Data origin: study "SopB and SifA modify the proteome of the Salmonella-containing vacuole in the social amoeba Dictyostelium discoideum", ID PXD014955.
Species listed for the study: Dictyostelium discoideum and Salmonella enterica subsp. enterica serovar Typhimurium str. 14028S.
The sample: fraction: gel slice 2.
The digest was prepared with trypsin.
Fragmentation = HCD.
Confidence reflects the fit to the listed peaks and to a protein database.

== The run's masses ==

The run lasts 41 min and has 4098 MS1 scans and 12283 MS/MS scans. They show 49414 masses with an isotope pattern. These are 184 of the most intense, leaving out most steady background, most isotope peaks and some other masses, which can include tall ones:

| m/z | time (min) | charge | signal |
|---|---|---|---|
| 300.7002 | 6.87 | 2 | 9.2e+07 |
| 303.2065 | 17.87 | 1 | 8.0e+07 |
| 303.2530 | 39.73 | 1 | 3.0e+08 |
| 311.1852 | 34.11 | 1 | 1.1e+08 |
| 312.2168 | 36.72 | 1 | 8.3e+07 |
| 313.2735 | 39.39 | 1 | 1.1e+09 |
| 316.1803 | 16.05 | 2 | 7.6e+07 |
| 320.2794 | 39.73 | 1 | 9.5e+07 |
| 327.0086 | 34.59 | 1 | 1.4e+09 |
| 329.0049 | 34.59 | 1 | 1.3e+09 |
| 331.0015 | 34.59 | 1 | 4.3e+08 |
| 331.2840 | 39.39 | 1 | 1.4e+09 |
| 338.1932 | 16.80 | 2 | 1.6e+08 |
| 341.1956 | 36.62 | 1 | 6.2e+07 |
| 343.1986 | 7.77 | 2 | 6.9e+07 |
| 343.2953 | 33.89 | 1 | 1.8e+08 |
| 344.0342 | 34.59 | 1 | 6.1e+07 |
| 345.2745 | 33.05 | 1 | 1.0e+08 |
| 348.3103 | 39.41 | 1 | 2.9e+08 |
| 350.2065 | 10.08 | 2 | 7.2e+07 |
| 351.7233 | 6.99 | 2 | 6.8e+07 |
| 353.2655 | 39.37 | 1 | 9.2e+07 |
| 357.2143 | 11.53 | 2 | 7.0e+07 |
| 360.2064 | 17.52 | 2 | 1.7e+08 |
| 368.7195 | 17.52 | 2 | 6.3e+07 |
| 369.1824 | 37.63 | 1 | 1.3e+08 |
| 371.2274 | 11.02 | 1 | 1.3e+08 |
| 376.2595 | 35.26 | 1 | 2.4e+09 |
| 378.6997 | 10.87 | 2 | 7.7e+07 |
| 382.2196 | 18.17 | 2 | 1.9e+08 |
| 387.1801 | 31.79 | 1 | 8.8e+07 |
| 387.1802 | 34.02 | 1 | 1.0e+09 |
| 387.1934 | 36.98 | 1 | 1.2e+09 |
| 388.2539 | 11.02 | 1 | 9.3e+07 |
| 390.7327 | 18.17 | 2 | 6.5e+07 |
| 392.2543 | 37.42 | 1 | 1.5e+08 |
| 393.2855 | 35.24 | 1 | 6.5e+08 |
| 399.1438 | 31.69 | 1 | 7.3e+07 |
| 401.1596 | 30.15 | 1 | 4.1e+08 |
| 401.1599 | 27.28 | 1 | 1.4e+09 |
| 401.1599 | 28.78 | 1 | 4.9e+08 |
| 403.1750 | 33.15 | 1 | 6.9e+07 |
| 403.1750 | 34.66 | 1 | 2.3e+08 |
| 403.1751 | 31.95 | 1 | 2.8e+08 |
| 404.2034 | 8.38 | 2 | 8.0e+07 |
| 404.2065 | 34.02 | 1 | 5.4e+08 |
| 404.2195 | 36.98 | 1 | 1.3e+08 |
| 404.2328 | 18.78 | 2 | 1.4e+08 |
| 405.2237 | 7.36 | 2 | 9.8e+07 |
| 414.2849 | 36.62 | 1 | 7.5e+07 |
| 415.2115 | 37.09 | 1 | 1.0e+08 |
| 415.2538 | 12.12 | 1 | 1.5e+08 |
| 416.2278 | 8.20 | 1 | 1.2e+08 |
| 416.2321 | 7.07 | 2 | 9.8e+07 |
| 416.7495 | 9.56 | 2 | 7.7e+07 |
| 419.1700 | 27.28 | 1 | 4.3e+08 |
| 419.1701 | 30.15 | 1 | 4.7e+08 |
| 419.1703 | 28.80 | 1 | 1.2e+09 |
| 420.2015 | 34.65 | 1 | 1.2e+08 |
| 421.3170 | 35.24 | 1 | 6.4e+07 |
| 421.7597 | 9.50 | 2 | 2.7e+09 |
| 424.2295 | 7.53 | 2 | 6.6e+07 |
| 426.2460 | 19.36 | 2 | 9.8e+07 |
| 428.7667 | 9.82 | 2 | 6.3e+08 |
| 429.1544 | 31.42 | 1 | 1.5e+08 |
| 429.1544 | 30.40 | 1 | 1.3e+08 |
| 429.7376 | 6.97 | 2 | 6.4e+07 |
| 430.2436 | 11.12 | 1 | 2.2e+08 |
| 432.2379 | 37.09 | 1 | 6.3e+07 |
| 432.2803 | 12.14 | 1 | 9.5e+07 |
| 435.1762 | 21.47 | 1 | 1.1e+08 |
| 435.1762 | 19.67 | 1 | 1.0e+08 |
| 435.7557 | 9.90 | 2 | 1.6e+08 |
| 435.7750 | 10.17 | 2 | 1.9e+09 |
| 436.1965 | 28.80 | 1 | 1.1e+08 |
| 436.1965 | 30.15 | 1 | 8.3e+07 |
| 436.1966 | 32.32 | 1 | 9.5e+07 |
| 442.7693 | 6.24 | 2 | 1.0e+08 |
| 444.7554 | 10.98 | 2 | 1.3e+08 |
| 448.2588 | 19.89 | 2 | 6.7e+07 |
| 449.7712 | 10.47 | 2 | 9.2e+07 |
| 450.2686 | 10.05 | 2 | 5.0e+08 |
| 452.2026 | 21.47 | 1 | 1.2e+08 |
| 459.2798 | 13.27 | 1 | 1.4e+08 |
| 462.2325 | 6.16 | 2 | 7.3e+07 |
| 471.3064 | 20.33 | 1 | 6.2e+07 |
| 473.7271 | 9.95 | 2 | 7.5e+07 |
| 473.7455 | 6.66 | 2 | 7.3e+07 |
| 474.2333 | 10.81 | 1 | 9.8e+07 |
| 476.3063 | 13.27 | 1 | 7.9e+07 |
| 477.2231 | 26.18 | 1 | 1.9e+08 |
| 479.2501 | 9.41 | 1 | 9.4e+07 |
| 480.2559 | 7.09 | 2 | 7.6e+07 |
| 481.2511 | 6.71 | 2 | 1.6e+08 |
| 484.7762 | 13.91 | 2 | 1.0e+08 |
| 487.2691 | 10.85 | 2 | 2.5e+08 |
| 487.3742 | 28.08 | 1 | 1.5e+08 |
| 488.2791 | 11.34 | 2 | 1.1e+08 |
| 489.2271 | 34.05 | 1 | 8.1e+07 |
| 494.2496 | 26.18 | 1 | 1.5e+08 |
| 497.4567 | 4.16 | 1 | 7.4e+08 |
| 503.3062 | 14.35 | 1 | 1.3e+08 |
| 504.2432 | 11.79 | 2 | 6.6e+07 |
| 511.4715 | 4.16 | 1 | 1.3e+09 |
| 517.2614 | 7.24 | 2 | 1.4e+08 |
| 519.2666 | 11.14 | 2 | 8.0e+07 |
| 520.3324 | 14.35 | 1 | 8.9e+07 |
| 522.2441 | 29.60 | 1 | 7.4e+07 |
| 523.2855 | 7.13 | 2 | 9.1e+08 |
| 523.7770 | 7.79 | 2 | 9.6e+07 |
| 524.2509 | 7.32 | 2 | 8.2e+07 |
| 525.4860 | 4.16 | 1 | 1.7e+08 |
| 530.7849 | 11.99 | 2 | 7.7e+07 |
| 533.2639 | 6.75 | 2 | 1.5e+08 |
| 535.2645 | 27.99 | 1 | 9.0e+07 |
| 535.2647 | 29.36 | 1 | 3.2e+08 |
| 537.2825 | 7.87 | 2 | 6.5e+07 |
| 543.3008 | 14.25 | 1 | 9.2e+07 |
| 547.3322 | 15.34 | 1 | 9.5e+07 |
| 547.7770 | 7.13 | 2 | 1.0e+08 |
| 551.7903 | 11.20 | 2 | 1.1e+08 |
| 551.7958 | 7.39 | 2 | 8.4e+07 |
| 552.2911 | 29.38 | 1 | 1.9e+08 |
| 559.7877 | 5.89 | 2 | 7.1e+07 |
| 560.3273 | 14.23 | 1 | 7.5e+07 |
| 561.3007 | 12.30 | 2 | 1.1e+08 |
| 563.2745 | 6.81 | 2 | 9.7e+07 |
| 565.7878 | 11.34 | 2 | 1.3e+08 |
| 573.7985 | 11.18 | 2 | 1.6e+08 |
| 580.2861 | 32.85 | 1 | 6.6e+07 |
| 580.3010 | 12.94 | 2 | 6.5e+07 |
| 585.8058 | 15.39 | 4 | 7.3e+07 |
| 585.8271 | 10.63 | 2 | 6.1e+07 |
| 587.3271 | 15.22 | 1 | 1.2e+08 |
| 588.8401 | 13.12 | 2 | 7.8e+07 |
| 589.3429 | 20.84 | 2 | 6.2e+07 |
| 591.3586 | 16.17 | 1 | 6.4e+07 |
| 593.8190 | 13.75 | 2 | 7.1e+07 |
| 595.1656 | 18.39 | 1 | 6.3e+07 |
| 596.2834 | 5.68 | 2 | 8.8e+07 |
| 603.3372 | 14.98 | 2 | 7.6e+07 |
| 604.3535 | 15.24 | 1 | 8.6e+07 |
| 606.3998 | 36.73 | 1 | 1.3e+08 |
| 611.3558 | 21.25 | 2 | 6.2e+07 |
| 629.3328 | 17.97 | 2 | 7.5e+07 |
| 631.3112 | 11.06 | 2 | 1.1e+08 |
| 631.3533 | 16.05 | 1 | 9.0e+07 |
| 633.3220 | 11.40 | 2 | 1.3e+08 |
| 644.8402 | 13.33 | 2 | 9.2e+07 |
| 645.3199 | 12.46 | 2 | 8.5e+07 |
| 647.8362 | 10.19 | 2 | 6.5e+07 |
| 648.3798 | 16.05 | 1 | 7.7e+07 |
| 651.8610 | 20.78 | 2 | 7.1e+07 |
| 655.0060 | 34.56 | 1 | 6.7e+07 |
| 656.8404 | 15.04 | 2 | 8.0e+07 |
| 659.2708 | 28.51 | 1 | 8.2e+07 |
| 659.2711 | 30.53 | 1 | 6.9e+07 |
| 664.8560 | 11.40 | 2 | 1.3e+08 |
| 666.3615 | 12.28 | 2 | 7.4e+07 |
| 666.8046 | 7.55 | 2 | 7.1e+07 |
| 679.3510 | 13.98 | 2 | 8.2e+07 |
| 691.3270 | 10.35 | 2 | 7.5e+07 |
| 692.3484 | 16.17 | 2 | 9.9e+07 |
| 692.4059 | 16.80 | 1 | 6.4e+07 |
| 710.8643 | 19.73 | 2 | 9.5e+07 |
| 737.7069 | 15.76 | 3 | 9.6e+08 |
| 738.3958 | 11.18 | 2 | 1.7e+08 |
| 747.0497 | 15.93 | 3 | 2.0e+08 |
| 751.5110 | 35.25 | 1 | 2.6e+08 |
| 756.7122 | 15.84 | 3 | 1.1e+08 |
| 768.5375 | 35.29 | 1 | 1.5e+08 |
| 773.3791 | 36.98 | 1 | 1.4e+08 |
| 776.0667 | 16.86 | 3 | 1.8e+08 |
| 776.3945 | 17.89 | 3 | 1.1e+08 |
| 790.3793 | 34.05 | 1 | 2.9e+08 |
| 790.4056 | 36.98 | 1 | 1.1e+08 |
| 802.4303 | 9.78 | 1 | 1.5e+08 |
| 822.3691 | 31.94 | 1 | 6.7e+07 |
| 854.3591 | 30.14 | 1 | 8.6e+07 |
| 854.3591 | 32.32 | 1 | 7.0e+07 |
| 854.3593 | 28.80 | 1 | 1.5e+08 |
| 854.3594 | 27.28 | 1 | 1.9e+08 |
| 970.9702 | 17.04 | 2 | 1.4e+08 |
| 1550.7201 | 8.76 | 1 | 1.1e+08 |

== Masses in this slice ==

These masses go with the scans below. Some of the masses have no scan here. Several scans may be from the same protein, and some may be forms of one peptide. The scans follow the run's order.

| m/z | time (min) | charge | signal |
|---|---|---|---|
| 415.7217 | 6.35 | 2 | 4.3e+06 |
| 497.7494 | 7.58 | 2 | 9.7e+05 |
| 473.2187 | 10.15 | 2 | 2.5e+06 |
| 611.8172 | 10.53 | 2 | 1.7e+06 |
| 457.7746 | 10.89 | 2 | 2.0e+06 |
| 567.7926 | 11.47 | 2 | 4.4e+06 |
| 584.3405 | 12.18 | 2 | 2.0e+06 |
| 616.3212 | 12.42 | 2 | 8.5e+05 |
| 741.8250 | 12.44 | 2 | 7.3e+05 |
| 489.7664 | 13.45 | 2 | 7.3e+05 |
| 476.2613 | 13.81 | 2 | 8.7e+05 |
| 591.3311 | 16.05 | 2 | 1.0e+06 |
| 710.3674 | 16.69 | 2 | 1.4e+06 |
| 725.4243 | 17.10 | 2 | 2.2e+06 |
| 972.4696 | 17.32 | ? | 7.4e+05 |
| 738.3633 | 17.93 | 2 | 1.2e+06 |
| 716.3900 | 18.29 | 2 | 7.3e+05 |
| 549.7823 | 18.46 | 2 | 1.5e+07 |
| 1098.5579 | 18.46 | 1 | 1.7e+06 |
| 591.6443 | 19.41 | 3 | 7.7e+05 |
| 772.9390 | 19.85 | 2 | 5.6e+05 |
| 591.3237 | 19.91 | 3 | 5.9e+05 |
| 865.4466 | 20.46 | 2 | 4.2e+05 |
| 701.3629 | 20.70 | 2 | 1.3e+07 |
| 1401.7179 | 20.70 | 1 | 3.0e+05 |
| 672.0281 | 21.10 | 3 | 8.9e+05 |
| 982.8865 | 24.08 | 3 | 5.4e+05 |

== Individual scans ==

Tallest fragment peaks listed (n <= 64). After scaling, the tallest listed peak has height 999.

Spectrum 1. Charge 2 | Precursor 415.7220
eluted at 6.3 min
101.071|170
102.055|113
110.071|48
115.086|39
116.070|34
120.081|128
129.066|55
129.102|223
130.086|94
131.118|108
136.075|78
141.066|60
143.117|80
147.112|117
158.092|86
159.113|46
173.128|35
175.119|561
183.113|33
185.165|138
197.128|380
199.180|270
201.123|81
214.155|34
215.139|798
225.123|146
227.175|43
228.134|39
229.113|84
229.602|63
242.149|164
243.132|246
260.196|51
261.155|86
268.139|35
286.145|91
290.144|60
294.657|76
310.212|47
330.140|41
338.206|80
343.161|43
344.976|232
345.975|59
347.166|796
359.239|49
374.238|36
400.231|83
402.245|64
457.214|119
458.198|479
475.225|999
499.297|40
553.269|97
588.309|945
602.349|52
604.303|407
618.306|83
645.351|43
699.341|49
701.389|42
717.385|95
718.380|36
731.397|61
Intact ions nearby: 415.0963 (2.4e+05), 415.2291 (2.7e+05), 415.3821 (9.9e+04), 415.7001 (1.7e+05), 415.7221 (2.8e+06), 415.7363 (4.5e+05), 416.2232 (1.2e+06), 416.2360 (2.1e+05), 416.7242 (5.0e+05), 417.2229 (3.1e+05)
Ranking:
1. ELLQGDR | 99%
Protein: Major vault protein beta (mvpB, P54659)
Labelled peaks:
y1 175.119
y2 290.144
y3 347.166
y4 475.225
y5 588.309
y5++ 294.657
y6 701.389
b2 243.132
y1-NH3 158.092
y3-NH3 330.140
y4-H2O 457.214
y4-NH3 458.198
y4-H2O++ 229.113
y4-NH3++ 229.602
y5-NH3++ 286.145
b2-H2O 225.123
b3-H2O 338.206
a1 102.055
a2 215.139
internal LL-CO 199.180
internal LQ-CO 214.155
internal LL 227.175
internal LQ 242.149
Imm-Q 101.071

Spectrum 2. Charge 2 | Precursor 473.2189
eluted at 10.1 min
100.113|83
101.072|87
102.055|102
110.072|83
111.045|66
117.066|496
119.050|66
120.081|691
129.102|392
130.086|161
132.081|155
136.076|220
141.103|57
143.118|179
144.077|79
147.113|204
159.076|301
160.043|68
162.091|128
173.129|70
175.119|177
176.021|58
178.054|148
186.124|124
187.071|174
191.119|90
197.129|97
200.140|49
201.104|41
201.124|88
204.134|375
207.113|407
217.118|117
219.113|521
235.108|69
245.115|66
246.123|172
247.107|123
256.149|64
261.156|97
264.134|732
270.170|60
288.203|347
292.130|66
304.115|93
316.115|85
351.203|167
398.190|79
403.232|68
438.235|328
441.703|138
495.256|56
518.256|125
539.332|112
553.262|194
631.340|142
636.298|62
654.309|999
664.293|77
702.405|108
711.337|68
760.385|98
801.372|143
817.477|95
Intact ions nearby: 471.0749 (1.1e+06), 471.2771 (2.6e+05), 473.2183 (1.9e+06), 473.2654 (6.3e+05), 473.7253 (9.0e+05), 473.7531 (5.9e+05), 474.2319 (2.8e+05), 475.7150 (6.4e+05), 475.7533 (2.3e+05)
Ranking: unknown

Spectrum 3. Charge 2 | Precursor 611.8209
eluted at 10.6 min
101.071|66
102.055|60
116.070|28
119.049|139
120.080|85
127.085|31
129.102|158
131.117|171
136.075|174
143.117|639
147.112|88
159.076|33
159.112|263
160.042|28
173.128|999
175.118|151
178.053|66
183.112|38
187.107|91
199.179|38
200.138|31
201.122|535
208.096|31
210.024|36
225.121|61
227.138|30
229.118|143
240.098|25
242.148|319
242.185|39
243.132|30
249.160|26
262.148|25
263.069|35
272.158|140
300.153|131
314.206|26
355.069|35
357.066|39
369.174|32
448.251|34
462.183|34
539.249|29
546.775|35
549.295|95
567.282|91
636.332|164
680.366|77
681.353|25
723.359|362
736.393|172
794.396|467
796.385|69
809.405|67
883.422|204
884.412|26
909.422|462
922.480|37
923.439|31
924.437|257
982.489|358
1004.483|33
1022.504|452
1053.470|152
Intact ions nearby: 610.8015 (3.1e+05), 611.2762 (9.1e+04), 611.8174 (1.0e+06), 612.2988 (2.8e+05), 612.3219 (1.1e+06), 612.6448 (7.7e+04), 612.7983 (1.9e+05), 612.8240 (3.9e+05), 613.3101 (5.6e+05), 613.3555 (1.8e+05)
Ranking:
1. SILDASSTSVSR | 90%
Protein: Uncharacterized protein DDB_G0288629 (DDB_G0288629, Q54IN6)
Labelled peaks:
y1 175.118
y2 262.148
y4 448.251
y5 549.295
y6 636.332
y7 723.359
y8 794.396
y9 909.422
y10 1022.504
b2 201.122
b3 314.206
b2-H2O 183.112
a2 173.128
internal AS 159.076
internal SV-CO 159.112
internal SV 187.107
internal LD 229.118
internal LDA 300.153

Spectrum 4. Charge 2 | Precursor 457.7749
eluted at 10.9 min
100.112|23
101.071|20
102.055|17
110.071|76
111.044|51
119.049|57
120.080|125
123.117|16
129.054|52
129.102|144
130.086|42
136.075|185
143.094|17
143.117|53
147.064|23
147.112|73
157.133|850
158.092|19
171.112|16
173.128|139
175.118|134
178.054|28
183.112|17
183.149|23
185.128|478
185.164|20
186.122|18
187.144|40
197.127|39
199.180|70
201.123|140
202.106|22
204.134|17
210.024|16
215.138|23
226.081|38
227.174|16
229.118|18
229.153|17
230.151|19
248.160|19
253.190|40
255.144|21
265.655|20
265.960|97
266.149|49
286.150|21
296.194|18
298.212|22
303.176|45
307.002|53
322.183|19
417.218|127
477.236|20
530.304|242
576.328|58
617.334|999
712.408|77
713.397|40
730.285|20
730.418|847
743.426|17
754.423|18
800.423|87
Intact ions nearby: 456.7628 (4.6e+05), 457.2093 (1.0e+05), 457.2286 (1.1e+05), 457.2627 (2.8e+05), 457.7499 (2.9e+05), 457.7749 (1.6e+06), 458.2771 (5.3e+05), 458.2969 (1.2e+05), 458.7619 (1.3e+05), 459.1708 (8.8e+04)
Ranking:
1. ALLSLNQR | 99%
Protein: Protein pirA (pirA, Q6UK63)
Labelled peaks:
y1 175.118
y2 303.176
y3 417.218
y4 530.304
y4++ 265.655
y5 617.334
y6 730.418
b2 185.128
b3 298.212
y1-NH3 158.092
y2-NH3 286.150
y6-H2O 712.408
y6-NH3 713.397
a2 157.133
internal LS-CO 173.128
internal LS-H2O 183.112
internal LL-CO 199.180
internal LS 201.123
internal LL 227.174
Imm-Q 101.071

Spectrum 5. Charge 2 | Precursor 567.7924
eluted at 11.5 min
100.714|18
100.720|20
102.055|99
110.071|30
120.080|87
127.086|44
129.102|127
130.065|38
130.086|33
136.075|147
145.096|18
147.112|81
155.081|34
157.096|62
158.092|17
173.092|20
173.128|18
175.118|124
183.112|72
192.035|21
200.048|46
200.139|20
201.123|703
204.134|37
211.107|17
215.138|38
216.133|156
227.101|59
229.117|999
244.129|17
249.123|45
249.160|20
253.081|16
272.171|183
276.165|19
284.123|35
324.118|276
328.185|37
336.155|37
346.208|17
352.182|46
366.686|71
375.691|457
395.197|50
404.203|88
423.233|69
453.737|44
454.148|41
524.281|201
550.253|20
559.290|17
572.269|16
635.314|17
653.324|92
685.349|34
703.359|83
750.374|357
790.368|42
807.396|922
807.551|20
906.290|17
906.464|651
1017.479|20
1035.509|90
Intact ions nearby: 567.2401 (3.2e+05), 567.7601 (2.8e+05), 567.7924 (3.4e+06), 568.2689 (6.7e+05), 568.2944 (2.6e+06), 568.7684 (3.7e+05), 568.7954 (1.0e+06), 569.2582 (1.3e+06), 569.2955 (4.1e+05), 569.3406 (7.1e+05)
Ranking:
1. VEVGPQ(deam)TFTR | 99%
Protein: Major vault protein beta (mvpB, P54659) (or a close relative)
Labelled peaks:
y1 175.118
y2 276.165
y3 423.233
y4 524.281
y5 653.324
y6 750.374
y6++ 375.691
y7 807.396
y7++ 404.203
y8 906.464
y8++ 453.737
y9 1035.509
b2 229.117
b3 328.185
y1-NH3 158.092
y5-H2O 635.314
y6-H2O++ 366.686
y7-NH3 790.368
y7-H2O++ 395.197
b2-H2O 211.107
a2 201.123
internal GP-CO 127.086
internal VG-CO 129.102
internal GP 155.081
internal VG 157.096
internal PQ(deam) 227.101
internal TF 249.123
internal GPQ(deam) 284.123
Imm-E 102.055
Imm-F 120.080

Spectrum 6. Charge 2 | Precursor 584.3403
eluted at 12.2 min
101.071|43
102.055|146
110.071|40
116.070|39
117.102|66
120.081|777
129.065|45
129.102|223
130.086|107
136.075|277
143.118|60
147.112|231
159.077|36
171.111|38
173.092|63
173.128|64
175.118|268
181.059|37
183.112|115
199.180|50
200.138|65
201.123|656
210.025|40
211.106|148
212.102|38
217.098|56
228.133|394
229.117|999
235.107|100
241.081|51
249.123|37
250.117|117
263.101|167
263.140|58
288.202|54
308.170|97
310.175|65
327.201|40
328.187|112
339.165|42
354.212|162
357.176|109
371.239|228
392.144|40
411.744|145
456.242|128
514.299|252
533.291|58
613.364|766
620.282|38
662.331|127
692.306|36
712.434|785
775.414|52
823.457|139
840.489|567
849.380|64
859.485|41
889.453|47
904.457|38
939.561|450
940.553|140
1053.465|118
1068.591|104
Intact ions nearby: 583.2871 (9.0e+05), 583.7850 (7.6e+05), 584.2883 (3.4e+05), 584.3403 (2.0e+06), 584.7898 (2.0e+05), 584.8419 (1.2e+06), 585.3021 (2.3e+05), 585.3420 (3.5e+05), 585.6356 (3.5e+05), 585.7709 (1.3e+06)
Ranking:
1. VEVQVVE(me)PVR | 90%
Protein: Major vault protein beta (mvpB, P54659)
Labelled peaks:
y1 175.118
y3 371.239
y4 514.299
y5 613.364
y6 712.434
y7 840.489
y8 939.561
y9 1068.591
b2 229.117
b3 328.187
b4 456.242
y3-NH3 354.212
y7-NH3 823.457
y7-H2O++ 411.744
b2-H2O 211.106
b3-H2O 310.175
a2 201.123
internal VQ-CO 200.138
internal VQ 228.133
internal VQV 327.201
internal EVQ-H2O 339.165
internal EVQ 357.176
Imm-Q 101.071
Imm-E 102.055

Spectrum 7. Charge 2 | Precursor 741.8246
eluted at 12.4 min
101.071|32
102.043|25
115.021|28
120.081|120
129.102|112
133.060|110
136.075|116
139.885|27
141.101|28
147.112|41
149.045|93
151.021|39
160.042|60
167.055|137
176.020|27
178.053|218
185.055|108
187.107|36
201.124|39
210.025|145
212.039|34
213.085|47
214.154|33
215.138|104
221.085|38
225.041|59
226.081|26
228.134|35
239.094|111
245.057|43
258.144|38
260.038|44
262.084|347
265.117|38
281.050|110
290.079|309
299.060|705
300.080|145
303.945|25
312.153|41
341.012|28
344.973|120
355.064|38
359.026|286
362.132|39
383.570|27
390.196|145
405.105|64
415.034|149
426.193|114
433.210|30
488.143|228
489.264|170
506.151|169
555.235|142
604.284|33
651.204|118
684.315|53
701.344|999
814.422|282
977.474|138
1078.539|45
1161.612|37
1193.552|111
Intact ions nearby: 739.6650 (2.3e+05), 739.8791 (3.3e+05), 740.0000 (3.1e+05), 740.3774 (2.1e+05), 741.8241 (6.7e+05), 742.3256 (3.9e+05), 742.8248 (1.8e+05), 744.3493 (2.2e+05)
Ranking: unknown

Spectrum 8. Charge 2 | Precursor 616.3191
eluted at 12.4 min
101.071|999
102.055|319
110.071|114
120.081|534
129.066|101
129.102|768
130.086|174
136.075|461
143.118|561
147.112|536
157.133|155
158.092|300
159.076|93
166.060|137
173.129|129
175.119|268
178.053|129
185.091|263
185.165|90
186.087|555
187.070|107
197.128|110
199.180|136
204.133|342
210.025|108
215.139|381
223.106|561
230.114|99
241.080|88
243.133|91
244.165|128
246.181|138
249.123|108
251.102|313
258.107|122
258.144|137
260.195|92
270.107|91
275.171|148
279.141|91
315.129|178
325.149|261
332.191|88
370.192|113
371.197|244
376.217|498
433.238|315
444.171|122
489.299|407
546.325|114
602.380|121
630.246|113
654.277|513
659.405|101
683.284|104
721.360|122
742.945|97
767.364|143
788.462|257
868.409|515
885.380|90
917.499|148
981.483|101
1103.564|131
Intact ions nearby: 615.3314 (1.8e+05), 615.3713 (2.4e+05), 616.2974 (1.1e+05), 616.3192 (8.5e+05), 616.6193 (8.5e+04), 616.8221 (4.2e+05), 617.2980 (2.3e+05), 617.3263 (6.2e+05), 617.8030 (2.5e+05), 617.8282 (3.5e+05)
Ranking:
1. (cam)-AGEEWIITQK | 85%
2. none of these | 15%
Protein: Major vault protein beta (mvpB, P54659)
Labelled peaks:
y1 147.112
y2 275.171
y3 376.217
y4 489.299
y5 602.380
y6 788.462
y7 917.499
y9 1103.564
b1 129.066
b2 186.087
b3 315.129
b4 444.171
b5 630.246
y1-H2O 129.102
y1-NH3 130.086
y2-NH3 258.144
a1 101.071
a2 158.092
Imm-E 102.055

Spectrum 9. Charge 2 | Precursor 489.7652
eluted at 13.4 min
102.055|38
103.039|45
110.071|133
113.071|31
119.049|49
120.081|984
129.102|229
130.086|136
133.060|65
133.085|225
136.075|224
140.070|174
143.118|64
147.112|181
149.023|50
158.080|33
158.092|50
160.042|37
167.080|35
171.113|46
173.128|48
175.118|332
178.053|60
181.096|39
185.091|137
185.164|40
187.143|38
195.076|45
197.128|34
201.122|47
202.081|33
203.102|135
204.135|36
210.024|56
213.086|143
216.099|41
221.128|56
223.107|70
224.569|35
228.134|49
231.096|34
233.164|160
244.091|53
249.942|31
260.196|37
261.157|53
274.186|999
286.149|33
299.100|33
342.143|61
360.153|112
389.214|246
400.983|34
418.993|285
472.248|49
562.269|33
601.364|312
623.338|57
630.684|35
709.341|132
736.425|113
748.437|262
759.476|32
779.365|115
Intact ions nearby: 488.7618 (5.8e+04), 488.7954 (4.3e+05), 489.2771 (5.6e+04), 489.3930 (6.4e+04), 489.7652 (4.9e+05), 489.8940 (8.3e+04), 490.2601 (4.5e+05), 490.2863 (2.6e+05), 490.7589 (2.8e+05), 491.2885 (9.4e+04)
Ranking:
1. ETFLVDVR | 98%
Protein: Eukaryotic translation initiation factor 3 subunit A (eif3A, Q86B20)
Labelled peaks:
y1 175.118
y2 274.186
y3 389.214
y5 601.364
y6 748.437
b2 231.096
y1-NH3 158.092
b2-H2O 213.086
b3-H2O 360.153
a1 102.055
a2 203.102
internal FL-CO 233.164
internal FL 261.157
Imm-F 120.081

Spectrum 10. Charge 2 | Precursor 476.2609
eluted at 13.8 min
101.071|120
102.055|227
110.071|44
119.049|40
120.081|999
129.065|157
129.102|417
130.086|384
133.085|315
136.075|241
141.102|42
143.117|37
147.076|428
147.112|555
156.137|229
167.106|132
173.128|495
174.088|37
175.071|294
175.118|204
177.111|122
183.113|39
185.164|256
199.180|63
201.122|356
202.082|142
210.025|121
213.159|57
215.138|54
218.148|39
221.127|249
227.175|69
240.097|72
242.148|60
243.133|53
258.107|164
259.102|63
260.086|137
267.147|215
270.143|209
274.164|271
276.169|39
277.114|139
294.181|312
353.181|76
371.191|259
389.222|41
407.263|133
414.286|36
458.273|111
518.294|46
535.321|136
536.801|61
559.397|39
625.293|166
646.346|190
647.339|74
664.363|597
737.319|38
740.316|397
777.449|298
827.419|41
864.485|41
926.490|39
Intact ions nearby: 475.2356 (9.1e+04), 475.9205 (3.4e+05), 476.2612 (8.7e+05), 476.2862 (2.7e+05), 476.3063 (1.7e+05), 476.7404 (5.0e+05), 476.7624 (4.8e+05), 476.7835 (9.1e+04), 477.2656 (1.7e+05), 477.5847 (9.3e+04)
Ranking:
1. SSIEQLFK | 99%
Protein: Eukaryotic translation initiation factor 3 subunit A (eif3A, Q86B20)
Labelled peaks:
y1 147.112
y2 294.181
y3 407.263
y4 535.321
y5 664.363
y6 777.449
y6++ 389.222
y7 864.485
b2 175.071
y1-H2O 129.102
y1-NH3 130.086
y2-H2O 276.169
y4-NH3 518.294
y5-H2O 646.346
y5-NH3 647.339
b3-H2O 270.143
a2 147.076
internal SI-CO 173.128
internal SI-H2O 183.113
internal SI 201.122
internal IE-CO 215.138
internal EQ-H2O 240.097
internal QL 242.148
internal IE 243.133
internal EQ 258.107
internal IEQ-H2O 353.181
internal IEQ 371.191
Imm-Q 101.071
Imm-E 102.055
Imm-F 120.081

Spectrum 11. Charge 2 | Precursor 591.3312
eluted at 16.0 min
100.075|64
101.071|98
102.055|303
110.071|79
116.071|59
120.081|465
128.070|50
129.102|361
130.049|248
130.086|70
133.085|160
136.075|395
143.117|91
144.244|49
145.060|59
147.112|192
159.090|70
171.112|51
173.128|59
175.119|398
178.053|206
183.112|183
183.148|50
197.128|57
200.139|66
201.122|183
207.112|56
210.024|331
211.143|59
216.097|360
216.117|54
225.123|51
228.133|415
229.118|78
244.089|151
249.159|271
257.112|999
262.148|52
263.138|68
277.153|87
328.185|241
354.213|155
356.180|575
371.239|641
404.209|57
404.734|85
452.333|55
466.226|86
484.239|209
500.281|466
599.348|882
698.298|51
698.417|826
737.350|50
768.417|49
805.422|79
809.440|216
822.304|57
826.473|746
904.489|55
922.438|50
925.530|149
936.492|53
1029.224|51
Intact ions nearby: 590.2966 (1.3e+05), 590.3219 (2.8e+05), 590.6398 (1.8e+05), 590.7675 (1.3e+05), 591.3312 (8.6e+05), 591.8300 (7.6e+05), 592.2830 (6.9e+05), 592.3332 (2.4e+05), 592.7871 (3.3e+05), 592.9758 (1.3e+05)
Ranking:
1. (fo)-VEVQVVEPVR | 90%
Protein: Major vault protein beta (mvpB, P54659)
Labelled peaks:
y1 175.119
y3 371.239
y4 500.281
y5 599.348
y6 698.417
y7 826.473
b1 128.070
b2 257.112
b3 356.180
b4 484.239
y3-NH3 354.213
y7-NH3 809.440
y7-H2O++ 404.734
b4-H2O 466.226
a1 100.075
a2 229.118
a3 328.185
internal PV 197.128
internal VQ-CO 200.139
internal VQ 228.133
Imm-Q 101.071
Imm-E 102.055

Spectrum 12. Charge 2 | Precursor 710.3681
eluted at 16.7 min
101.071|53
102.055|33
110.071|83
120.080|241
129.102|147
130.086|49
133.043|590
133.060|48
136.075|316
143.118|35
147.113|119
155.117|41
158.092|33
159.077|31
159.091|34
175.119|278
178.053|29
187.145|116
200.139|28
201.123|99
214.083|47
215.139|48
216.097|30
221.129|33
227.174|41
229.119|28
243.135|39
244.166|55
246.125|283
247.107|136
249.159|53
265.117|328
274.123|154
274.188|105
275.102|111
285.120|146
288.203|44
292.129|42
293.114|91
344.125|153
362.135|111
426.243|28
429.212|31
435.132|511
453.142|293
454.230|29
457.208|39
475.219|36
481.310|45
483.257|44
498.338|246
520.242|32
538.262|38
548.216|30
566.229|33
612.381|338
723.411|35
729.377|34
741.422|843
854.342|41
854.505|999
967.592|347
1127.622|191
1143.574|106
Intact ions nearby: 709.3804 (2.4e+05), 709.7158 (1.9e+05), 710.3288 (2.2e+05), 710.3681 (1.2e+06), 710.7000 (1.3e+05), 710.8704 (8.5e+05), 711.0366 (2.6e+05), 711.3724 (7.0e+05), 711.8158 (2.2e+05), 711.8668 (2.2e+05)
Ranking:
1. Q(deam)YC(cam)IIENPIIR | 99%
Protein: Major vault protein beta (mvpB, P54659)
Labelled peaks:
y1 175.119
y2 288.203
y4 498.338
y5 612.381
y6 741.422
y7 854.505
y8 967.592
y9 1127.622
b2 293.114
b3 453.142
b4 566.229
y1-NH3 158.092
y4-NH3 481.310
y6-H2O 723.411
b2-H2O 275.102
b3-H2O 435.132
b4-H2O 548.216
a1 102.055
a2 265.117
internal IE-CO 215.139
internal II 227.174
internal IE 243.135
internal C(cam)I-CO 246.125
internal C(cam)I 274.123
internal IENP 454.230
Imm-C(cam) 133.043
Imm-Y 136.075

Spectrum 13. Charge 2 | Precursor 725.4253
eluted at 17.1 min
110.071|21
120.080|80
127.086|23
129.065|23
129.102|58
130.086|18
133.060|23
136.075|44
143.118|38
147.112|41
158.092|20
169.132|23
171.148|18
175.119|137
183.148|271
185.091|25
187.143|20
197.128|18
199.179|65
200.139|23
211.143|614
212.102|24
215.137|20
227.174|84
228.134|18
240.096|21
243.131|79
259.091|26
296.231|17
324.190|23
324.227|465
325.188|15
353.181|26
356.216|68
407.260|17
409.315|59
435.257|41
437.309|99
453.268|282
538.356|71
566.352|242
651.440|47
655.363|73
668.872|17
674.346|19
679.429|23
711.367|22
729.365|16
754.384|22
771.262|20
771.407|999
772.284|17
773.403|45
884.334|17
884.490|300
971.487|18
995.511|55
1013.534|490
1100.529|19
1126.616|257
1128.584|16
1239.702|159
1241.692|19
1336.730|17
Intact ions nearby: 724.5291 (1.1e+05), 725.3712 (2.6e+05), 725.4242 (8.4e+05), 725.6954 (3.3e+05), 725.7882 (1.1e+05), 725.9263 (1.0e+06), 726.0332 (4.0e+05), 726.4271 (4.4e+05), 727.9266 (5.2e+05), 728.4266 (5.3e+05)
Ranking:
1. LPLIEIPSNNIAR | 99%
Protein: Dolichyl-diphosphooligosaccharide--protein glycosyltransferase subunit swp1 (swp1, Q54HG9)
Labelled peaks:
y1 175.119
y7 771.407
y8 884.490
y9 1013.534
y10 1126.616
y11 1239.702
b2 211.143
b3 324.227
b4 437.309
b5 566.352
y1-NH3 158.092
y7-NH3 754.384
a2 183.148
a3 296.231
a4 409.315
a5 538.356
internal PS 185.091
internal LI-CO 199.179
internal NI-CO 200.139
internal IE-CO 215.137
internal LI 227.174
internal NI 228.134
internal IE 243.131
internal LIE 356.216
internal PLIE 453.268

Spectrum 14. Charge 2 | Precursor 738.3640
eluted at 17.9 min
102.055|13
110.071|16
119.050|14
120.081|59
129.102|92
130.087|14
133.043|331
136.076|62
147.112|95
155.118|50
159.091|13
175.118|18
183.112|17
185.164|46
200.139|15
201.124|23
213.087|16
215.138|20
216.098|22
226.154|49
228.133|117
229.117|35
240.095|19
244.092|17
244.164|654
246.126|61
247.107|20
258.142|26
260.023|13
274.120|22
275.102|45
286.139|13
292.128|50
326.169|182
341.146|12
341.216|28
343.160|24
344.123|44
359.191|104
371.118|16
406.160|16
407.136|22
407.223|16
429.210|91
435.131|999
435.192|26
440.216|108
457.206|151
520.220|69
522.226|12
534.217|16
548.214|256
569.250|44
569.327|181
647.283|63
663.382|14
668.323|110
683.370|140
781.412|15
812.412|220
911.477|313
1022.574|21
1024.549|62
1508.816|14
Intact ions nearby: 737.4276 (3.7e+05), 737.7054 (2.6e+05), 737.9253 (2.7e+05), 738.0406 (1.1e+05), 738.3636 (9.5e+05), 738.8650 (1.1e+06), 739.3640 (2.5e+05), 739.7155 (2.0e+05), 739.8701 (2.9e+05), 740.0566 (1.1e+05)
Ranking:
1. QYC(cam)IVENPIDPK | 99%
Protein: Major vault protein beta (mvpB, P54659)
Labelled peaks:
y1 147.112
y2 244.164
y3 359.191
y5 569.327
y6 683.370
y7 812.412
y8 911.477
b2 292.128
y1-H2O 129.102
y1-NH3 130.087
y2-H2O 226.154
b2-H2O 274.120
b2-NH3 275.102
b3-NH3 435.131
b4-NH3 548.214
b5-NH3 647.283
internal VE-CO 201.124
internal DP 213.087
internal EN-CO 216.098
internal VE 229.117
internal EN 244.092
internal PID 326.169
internal ENP 341.146
internal VEN 343.160
internal VENP 440.216
Imm-E 102.055
Imm-C(cam) 133.043
Imm-Y 136.076

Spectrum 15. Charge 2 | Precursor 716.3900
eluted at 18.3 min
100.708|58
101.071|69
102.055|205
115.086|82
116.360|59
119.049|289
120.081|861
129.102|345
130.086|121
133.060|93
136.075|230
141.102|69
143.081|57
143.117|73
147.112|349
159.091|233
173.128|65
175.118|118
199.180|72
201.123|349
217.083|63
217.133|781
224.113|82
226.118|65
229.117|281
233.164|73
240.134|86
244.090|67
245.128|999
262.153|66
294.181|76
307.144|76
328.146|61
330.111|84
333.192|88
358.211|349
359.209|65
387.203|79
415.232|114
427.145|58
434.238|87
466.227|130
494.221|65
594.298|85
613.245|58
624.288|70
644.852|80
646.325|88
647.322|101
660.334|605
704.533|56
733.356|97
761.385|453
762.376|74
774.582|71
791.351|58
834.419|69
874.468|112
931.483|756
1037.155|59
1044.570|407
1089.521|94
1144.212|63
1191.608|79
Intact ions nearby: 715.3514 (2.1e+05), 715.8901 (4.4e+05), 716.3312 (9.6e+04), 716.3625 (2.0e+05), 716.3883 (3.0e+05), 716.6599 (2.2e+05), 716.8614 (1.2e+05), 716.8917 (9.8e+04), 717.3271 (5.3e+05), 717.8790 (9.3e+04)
Ranking:
1. AAPFLGITPETWK via the M+1 peak | 99%
Protein: Protein pirA (pirA, Q6UK63)
Labelled peaks:
y1 147.112
y2 333.192
y3 434.238
y5 660.334
y6 761.385
y7 874.468
y8 931.483
y9 1044.570
y11++ 644.852
b2 143.081
b3 240.134
b4 387.203
y1-H2O 129.102
y1-NH3 130.086
a2 115.086
a4 359.209
internal PFL 358.211
internal PFLG 415.232
Imm-E 102.055
Imm-F 120.081
Imm-W 159.091

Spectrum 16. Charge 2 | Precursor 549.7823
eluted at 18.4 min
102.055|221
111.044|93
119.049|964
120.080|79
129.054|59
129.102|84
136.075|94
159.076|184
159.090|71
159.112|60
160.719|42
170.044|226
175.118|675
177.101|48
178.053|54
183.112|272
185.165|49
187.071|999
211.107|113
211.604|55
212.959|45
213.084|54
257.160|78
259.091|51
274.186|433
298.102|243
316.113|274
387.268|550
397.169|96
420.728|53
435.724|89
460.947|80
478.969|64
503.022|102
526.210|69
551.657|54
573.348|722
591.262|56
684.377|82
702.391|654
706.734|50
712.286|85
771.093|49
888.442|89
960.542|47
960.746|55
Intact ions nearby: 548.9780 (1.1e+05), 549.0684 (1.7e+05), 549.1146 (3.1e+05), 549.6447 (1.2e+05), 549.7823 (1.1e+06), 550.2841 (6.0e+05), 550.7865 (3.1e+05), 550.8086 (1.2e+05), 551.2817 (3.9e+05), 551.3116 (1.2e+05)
Ranking:
1. (pyro)-QVGEEWLVR | 99%
Protein: Major vault protein beta (mvpB, P54659)
Labelled peaks:
y1 175.118
y2 274.186
y3 387.268
y4 573.348
y5 702.391
y7 888.442
b2 211.107
b4 397.169
b5 526.210
b6 712.286
y2-NH3 257.160
y5-H2O 684.377
y7-H2O++ 435.724
a2 183.112
internal GE-CO 159.076
internal GE 187.071
internal EE 259.091
internal GEE-H2O 298.102
internal GEE 316.113
Imm-E 102.055
Imm-W 159.090

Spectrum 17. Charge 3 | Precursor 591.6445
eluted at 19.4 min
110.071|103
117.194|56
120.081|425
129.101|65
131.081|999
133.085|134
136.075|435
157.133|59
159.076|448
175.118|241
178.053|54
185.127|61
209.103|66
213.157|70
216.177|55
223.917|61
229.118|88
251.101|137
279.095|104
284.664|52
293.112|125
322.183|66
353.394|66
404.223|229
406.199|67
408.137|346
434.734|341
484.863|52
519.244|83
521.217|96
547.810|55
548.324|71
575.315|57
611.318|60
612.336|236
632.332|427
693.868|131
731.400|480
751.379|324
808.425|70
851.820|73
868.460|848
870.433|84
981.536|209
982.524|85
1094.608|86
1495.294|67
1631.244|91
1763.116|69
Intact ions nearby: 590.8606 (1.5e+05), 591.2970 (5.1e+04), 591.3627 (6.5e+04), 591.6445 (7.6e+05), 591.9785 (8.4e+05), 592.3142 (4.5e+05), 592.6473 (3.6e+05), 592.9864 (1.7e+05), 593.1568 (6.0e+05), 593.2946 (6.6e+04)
Ranking:
1. SALDYEIIHVLDQTR | 99%
Protein: Protein pirA (pirA, Q6UK63)
Labelled peaks:
y1 175.118
y3 404.223
y4 519.244
y5 632.332
y6 731.400
y7 868.460
y7++ 434.734
y8 981.536
y9++ 547.810
y10++ 612.336
y11++ 693.868
y12++ 751.379
b2 159.076
a2 131.081
internal AL-CO 157.133
internal AL 185.127
internal VL 213.157
internal LD 229.118
internal DY-CO 251.101
internal DY 279.095
internal YE 293.112
internal DYE 408.137
internal LDYE 521.217
Imm-H 110.071
Imm-Y 136.075

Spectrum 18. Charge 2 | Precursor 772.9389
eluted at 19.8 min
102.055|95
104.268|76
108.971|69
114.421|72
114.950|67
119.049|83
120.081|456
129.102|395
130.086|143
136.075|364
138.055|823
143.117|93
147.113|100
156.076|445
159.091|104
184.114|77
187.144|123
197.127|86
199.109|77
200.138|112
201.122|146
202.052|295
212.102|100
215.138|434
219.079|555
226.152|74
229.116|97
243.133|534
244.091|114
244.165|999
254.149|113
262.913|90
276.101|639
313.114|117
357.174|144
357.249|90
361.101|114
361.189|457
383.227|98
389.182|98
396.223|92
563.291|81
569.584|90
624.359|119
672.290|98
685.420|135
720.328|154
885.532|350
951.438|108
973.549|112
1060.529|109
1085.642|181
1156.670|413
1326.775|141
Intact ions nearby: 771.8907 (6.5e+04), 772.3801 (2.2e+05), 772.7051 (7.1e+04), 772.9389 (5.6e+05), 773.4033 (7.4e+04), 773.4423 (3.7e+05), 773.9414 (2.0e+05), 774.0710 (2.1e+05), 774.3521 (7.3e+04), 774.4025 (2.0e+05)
Ranking:
1. AM(ox)GLASLLSLQSIPK | 99%
Protein: Eukaryotic translation initiation factor 3 subunit A (eif3A, Q86B20)
Labelled peaks:
y1 147.113
y2 244.165
y3 357.249
y6 685.420
y8 885.532
y10 1085.642
y13 1326.775
b2 219.079
b3 276.101
b4 389.182
b10 973.549
y1-H2O 129.102
y1-NH3 130.086
y2-H2O 226.152
b3-CH4SO 212.102
b5-CH4SO 396.223
a4 361.189

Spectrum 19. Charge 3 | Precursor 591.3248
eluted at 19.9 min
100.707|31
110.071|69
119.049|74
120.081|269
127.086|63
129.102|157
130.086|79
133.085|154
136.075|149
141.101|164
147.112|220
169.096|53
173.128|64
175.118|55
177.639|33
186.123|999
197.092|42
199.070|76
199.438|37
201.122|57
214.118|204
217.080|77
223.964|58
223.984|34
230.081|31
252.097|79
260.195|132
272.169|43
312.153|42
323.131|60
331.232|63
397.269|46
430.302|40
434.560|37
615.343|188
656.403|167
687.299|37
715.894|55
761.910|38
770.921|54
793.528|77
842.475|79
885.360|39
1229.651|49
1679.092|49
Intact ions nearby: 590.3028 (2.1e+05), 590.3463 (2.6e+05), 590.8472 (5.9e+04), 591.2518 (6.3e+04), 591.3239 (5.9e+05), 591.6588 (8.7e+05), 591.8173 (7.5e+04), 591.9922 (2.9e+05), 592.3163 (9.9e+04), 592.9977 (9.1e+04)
Ranking:
1. NVESLSDAYHLIVALK | 90%
Protein: Dolichyl-diphosphooligosaccharide--protein glycosyltransferase subunit swp1 (swp1, Q54HG9)
Labelled peaks:
y1 147.112
y2 260.195
y3 331.232
y4 430.302
y7 793.528
y7++ 397.269
y11++ 615.343
b2 214.118
y1-H2O 129.102
y1-NH3 130.086
y14-H2O++ 770.921
b2-NH3 197.092
a2 186.123
internal SL-CO 173.128
internal ES-H2O 199.070
internal SL 201.122
internal ES 217.080
Imm-H 110.071
Imm-Y 136.075

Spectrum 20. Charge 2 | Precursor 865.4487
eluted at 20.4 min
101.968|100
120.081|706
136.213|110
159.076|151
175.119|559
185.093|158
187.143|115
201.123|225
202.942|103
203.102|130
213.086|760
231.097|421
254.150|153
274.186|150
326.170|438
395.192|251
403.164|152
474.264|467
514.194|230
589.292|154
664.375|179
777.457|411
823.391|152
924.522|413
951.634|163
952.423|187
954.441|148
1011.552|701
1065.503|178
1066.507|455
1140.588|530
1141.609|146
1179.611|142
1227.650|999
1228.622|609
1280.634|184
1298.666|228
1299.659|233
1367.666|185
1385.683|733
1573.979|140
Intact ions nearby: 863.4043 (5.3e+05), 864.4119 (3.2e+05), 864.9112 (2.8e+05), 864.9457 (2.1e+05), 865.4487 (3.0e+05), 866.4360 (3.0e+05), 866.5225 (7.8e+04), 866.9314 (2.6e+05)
Ranking:
1. ETISASESFINYLVR via the M+1 peak | 99%
Protein: Protein pirA (pirA, Q6UK63)
Labelled peaks:
y1 175.119
y2 274.186
y5 664.375
y6 777.457
y7 924.522
y8 1011.552
y9 1140.588
y10 1227.650
y11 1298.666
y12 1385.683
b2 231.097
b9 952.423
b10 1065.503
b2-H2O 213.086
b3-H2O 326.170
a2 203.102
internal SA 159.076
internal IS 201.123
Imm-F 120.081
b10 iso1 1066.507
y11 iso1 1299.659

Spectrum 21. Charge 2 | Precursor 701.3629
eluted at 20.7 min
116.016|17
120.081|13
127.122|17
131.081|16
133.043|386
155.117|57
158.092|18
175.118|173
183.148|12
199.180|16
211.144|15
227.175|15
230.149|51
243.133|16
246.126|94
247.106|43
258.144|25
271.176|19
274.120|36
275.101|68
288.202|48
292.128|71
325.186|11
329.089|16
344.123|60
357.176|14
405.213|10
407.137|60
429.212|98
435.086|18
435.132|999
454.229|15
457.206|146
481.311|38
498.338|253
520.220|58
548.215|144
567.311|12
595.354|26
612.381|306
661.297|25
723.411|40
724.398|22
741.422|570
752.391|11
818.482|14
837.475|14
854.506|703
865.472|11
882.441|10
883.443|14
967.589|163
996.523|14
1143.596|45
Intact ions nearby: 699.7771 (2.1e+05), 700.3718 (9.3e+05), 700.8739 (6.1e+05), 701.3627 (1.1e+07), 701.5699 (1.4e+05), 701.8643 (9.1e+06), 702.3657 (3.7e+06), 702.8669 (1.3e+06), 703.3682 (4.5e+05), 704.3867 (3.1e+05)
Relative to scan 12, the neutral mass is about 18.01 Da lighter. Recurring here: scan 12's y1, y2, y4, y5, y6, y7 and y8. Moved by the same mass: scan 12's b2 to 275.101, b3 to 435.132, b4 to 548.215.
Ranking:
1. (pyro)-QYC(cam)IIENPIIR | 99%
Protein: Major vault protein beta (mvpB, P54659)
Labelled peaks:
y1 175.118
y2 288.202
y4 498.338
y5 612.381
y6 741.422
y7 854.506
y8 967.589
b2 275.101
b3 435.132
b4 548.215
b5 661.297
y1-NH3 158.092
y2-NH3 271.176
y4-NH3 481.311
y5-NH3 595.354
y6-H2O 723.411
y6-NH3 724.398
y7-NH3 837.475
a2 247.106
a3 407.137
a4 520.220
internal PI-CO 183.148
internal II-CO 199.180
internal PI 211.144
internal II 227.175
internal IE 243.133
internal C(cam)I-CO 246.126
internal C(cam)I 274.120
internal NPI 325.186
internal IEN 357.176
internal IENP 454.229
Imm-C(cam) 133.043

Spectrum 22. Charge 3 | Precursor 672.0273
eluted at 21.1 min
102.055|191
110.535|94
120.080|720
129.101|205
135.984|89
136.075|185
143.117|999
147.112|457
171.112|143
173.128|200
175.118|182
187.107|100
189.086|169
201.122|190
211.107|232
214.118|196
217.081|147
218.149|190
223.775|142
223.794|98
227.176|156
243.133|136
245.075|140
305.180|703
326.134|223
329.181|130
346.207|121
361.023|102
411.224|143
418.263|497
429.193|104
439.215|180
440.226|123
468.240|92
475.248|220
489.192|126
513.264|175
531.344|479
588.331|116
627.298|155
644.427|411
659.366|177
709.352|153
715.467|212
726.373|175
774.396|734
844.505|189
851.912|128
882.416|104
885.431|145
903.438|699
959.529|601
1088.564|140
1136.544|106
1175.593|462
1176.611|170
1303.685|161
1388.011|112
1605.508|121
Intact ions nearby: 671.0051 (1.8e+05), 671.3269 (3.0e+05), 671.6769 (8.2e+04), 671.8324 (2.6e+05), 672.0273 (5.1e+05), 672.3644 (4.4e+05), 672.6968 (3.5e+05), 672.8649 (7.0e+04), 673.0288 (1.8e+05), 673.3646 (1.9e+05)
Ranking:
1. GIQ(deam)NVNVLSEDEALLLSAK | 55%
2. GIQN(deam)VNVLSEDEALLLSAK | 40%
Same sequence; the site is what is uncertain.
Protein: Major vault protein beta (mvpB, P54659)
Labelled peaks, assuming the first:
y1 147.112
y2 218.149
y3 305.180
y4 418.263
y5 531.344
y6 644.427
y7 715.467
y8 844.505
y9 959.529
y10 1088.564
y11 1175.593
b2 171.112
b5 513.264
b6 627.298
b7 726.373
y1-H2O 129.101
y2-NH3 201.122
b7-NH3 709.352
a2 143.117
internal SE-CO 189.086
internal NV 214.118
internal SE 217.081
internal LL 227.176
internal IQ(deam) 243.133
internal ED 245.075
internal DEAL 429.193
Imm-E 102.055

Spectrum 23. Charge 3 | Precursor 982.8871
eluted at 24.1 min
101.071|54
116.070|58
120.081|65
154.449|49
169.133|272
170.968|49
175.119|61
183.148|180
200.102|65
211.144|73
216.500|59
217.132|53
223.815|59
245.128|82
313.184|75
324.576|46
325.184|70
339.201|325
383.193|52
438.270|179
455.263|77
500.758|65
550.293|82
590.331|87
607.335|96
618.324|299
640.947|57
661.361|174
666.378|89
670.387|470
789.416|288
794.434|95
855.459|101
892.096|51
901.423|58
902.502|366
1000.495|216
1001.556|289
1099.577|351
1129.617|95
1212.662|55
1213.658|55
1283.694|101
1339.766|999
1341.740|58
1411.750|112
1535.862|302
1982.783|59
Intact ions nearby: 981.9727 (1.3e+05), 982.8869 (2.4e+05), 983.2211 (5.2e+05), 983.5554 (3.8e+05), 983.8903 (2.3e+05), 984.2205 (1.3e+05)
Ranking:
1. PFPLYPGEVVIAQPVPLQVIQTNSALR | 99%
Protein: Major vault protein beta (mvpB, P54659)
Labelled peaks:
y1 175.119
y6 661.361
y7 789.416
y8 902.502
y9 1001.556
y10 1129.617
y12 1339.766
y12++ 670.387
y14 1535.862
b2 245.128
b4 455.263
b5 618.324
b9 1000.495
b10 1099.577
b11 1212.662
b12 1283.694
b13 1411.750
a2 217.132
a5 590.331
internal PL-CO 183.148
internal AQ 200.102
internal PL 211.144
internal IAQ 313.184
internal QPV 325.184
internal PLQ 339.201
internal PGEV 383.193
internal VPLQ 438.270
Imm-Q 101.071
Imm-F 120.081
b11 iso1 1213.658

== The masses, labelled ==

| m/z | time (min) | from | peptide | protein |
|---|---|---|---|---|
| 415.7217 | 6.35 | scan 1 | ELLQGDR | mvpB |
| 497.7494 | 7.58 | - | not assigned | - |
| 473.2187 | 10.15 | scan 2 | not assigned | - |
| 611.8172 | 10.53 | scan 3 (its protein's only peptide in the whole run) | SILDASSTSVSR | DDB_G0288629 (rests on one peptide) |
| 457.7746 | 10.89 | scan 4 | ALLSLNQR | pirA |
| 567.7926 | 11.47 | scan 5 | VEVGPQ(deam)TFTR | mvpB (or a close relative) |
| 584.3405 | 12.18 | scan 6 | VEVQVVE(me)PVR | mvpB |
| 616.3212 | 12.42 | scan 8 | (cam)-AGEEWIITQK | mvpB |
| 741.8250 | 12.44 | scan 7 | not assigned | - |
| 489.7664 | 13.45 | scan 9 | ETFLVDVR | eif3A |
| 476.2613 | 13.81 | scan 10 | SSIEQLFK | eif3A |
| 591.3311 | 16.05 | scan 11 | (fo)-VEVQVVEPVR | mvpB |
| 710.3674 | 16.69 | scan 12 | Q(deam)YC(cam)IIENPIIR | mvpB |
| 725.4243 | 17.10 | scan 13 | LPLIEIPSNNIAR | swp1 |
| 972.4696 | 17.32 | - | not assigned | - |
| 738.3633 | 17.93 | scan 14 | QYC(cam)IVENPIDPK | mvpB |
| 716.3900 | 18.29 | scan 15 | AAPFLGITPETWK via the M+1 peak | pirA |
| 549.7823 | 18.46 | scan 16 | (pyro)-QVGEEWLVR | mvpB |
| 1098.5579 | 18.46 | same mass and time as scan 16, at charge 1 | (pyro)-QVGEEWLVR | mvpB |
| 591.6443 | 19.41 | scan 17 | SALDYEIIHVLDQTR | pirA |
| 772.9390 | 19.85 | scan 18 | AM(ox)GLASLLSLQSIPK | eif3A |
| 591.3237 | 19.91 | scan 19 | NVESLSDAYHLIVALK | swp1 |
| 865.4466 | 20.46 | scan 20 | ETISASESFINYLVR via the M+1 peak | pirA |
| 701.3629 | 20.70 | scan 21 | (pyro)-QYC(cam)IIENPIIR | mvpB |
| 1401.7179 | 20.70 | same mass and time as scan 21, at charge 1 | (pyro)-QYC(cam)IIENPIIR | mvpB |
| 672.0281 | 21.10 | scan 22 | GIQ(deam)NVNVLSEDEALLLSAK (site uncertain) | mvpB |
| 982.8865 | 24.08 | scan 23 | PFPLYPGEVVIAQPVPLQVIQTNSALR | mvpB |

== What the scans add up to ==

- Scans 1, 5, 6, 8, 11, 12, 14, 16, 21, 22 and 23: 9 peptides of Major vault protein beta (mvpB, P54659). These scans cover residues 31-40, 61-71, 100-126, 163-172, 199-207, 253-262, 288-299, 309-315 and 328-346 of its 846 residues. 1 of the peptides could also come from a close relative.
- Scans 4, 15, 17 and 20: 4 peptides of Protein pirA (pirA, Q6UK63). These scans cover residues 153-167, 344-358, 669-676 and 1019-1031 of its 1336 residues.
- Scans 9, 10 and 18: 3 peptides of Eukaryotic translation initiation factor 3 subunit A (eif3A, Q86B20). These scans cover residues 205-212, 343-357 and 359-366 of its 1030 residues.
- Scans 13 and 19: 2 peptides of Dolichyl-diphosphooligosaccharide--protein glycosyltransferase subunit swp1 (swp1, Q54HG9). These scans cover residues 297-312 and 461-473 of its 685 residues.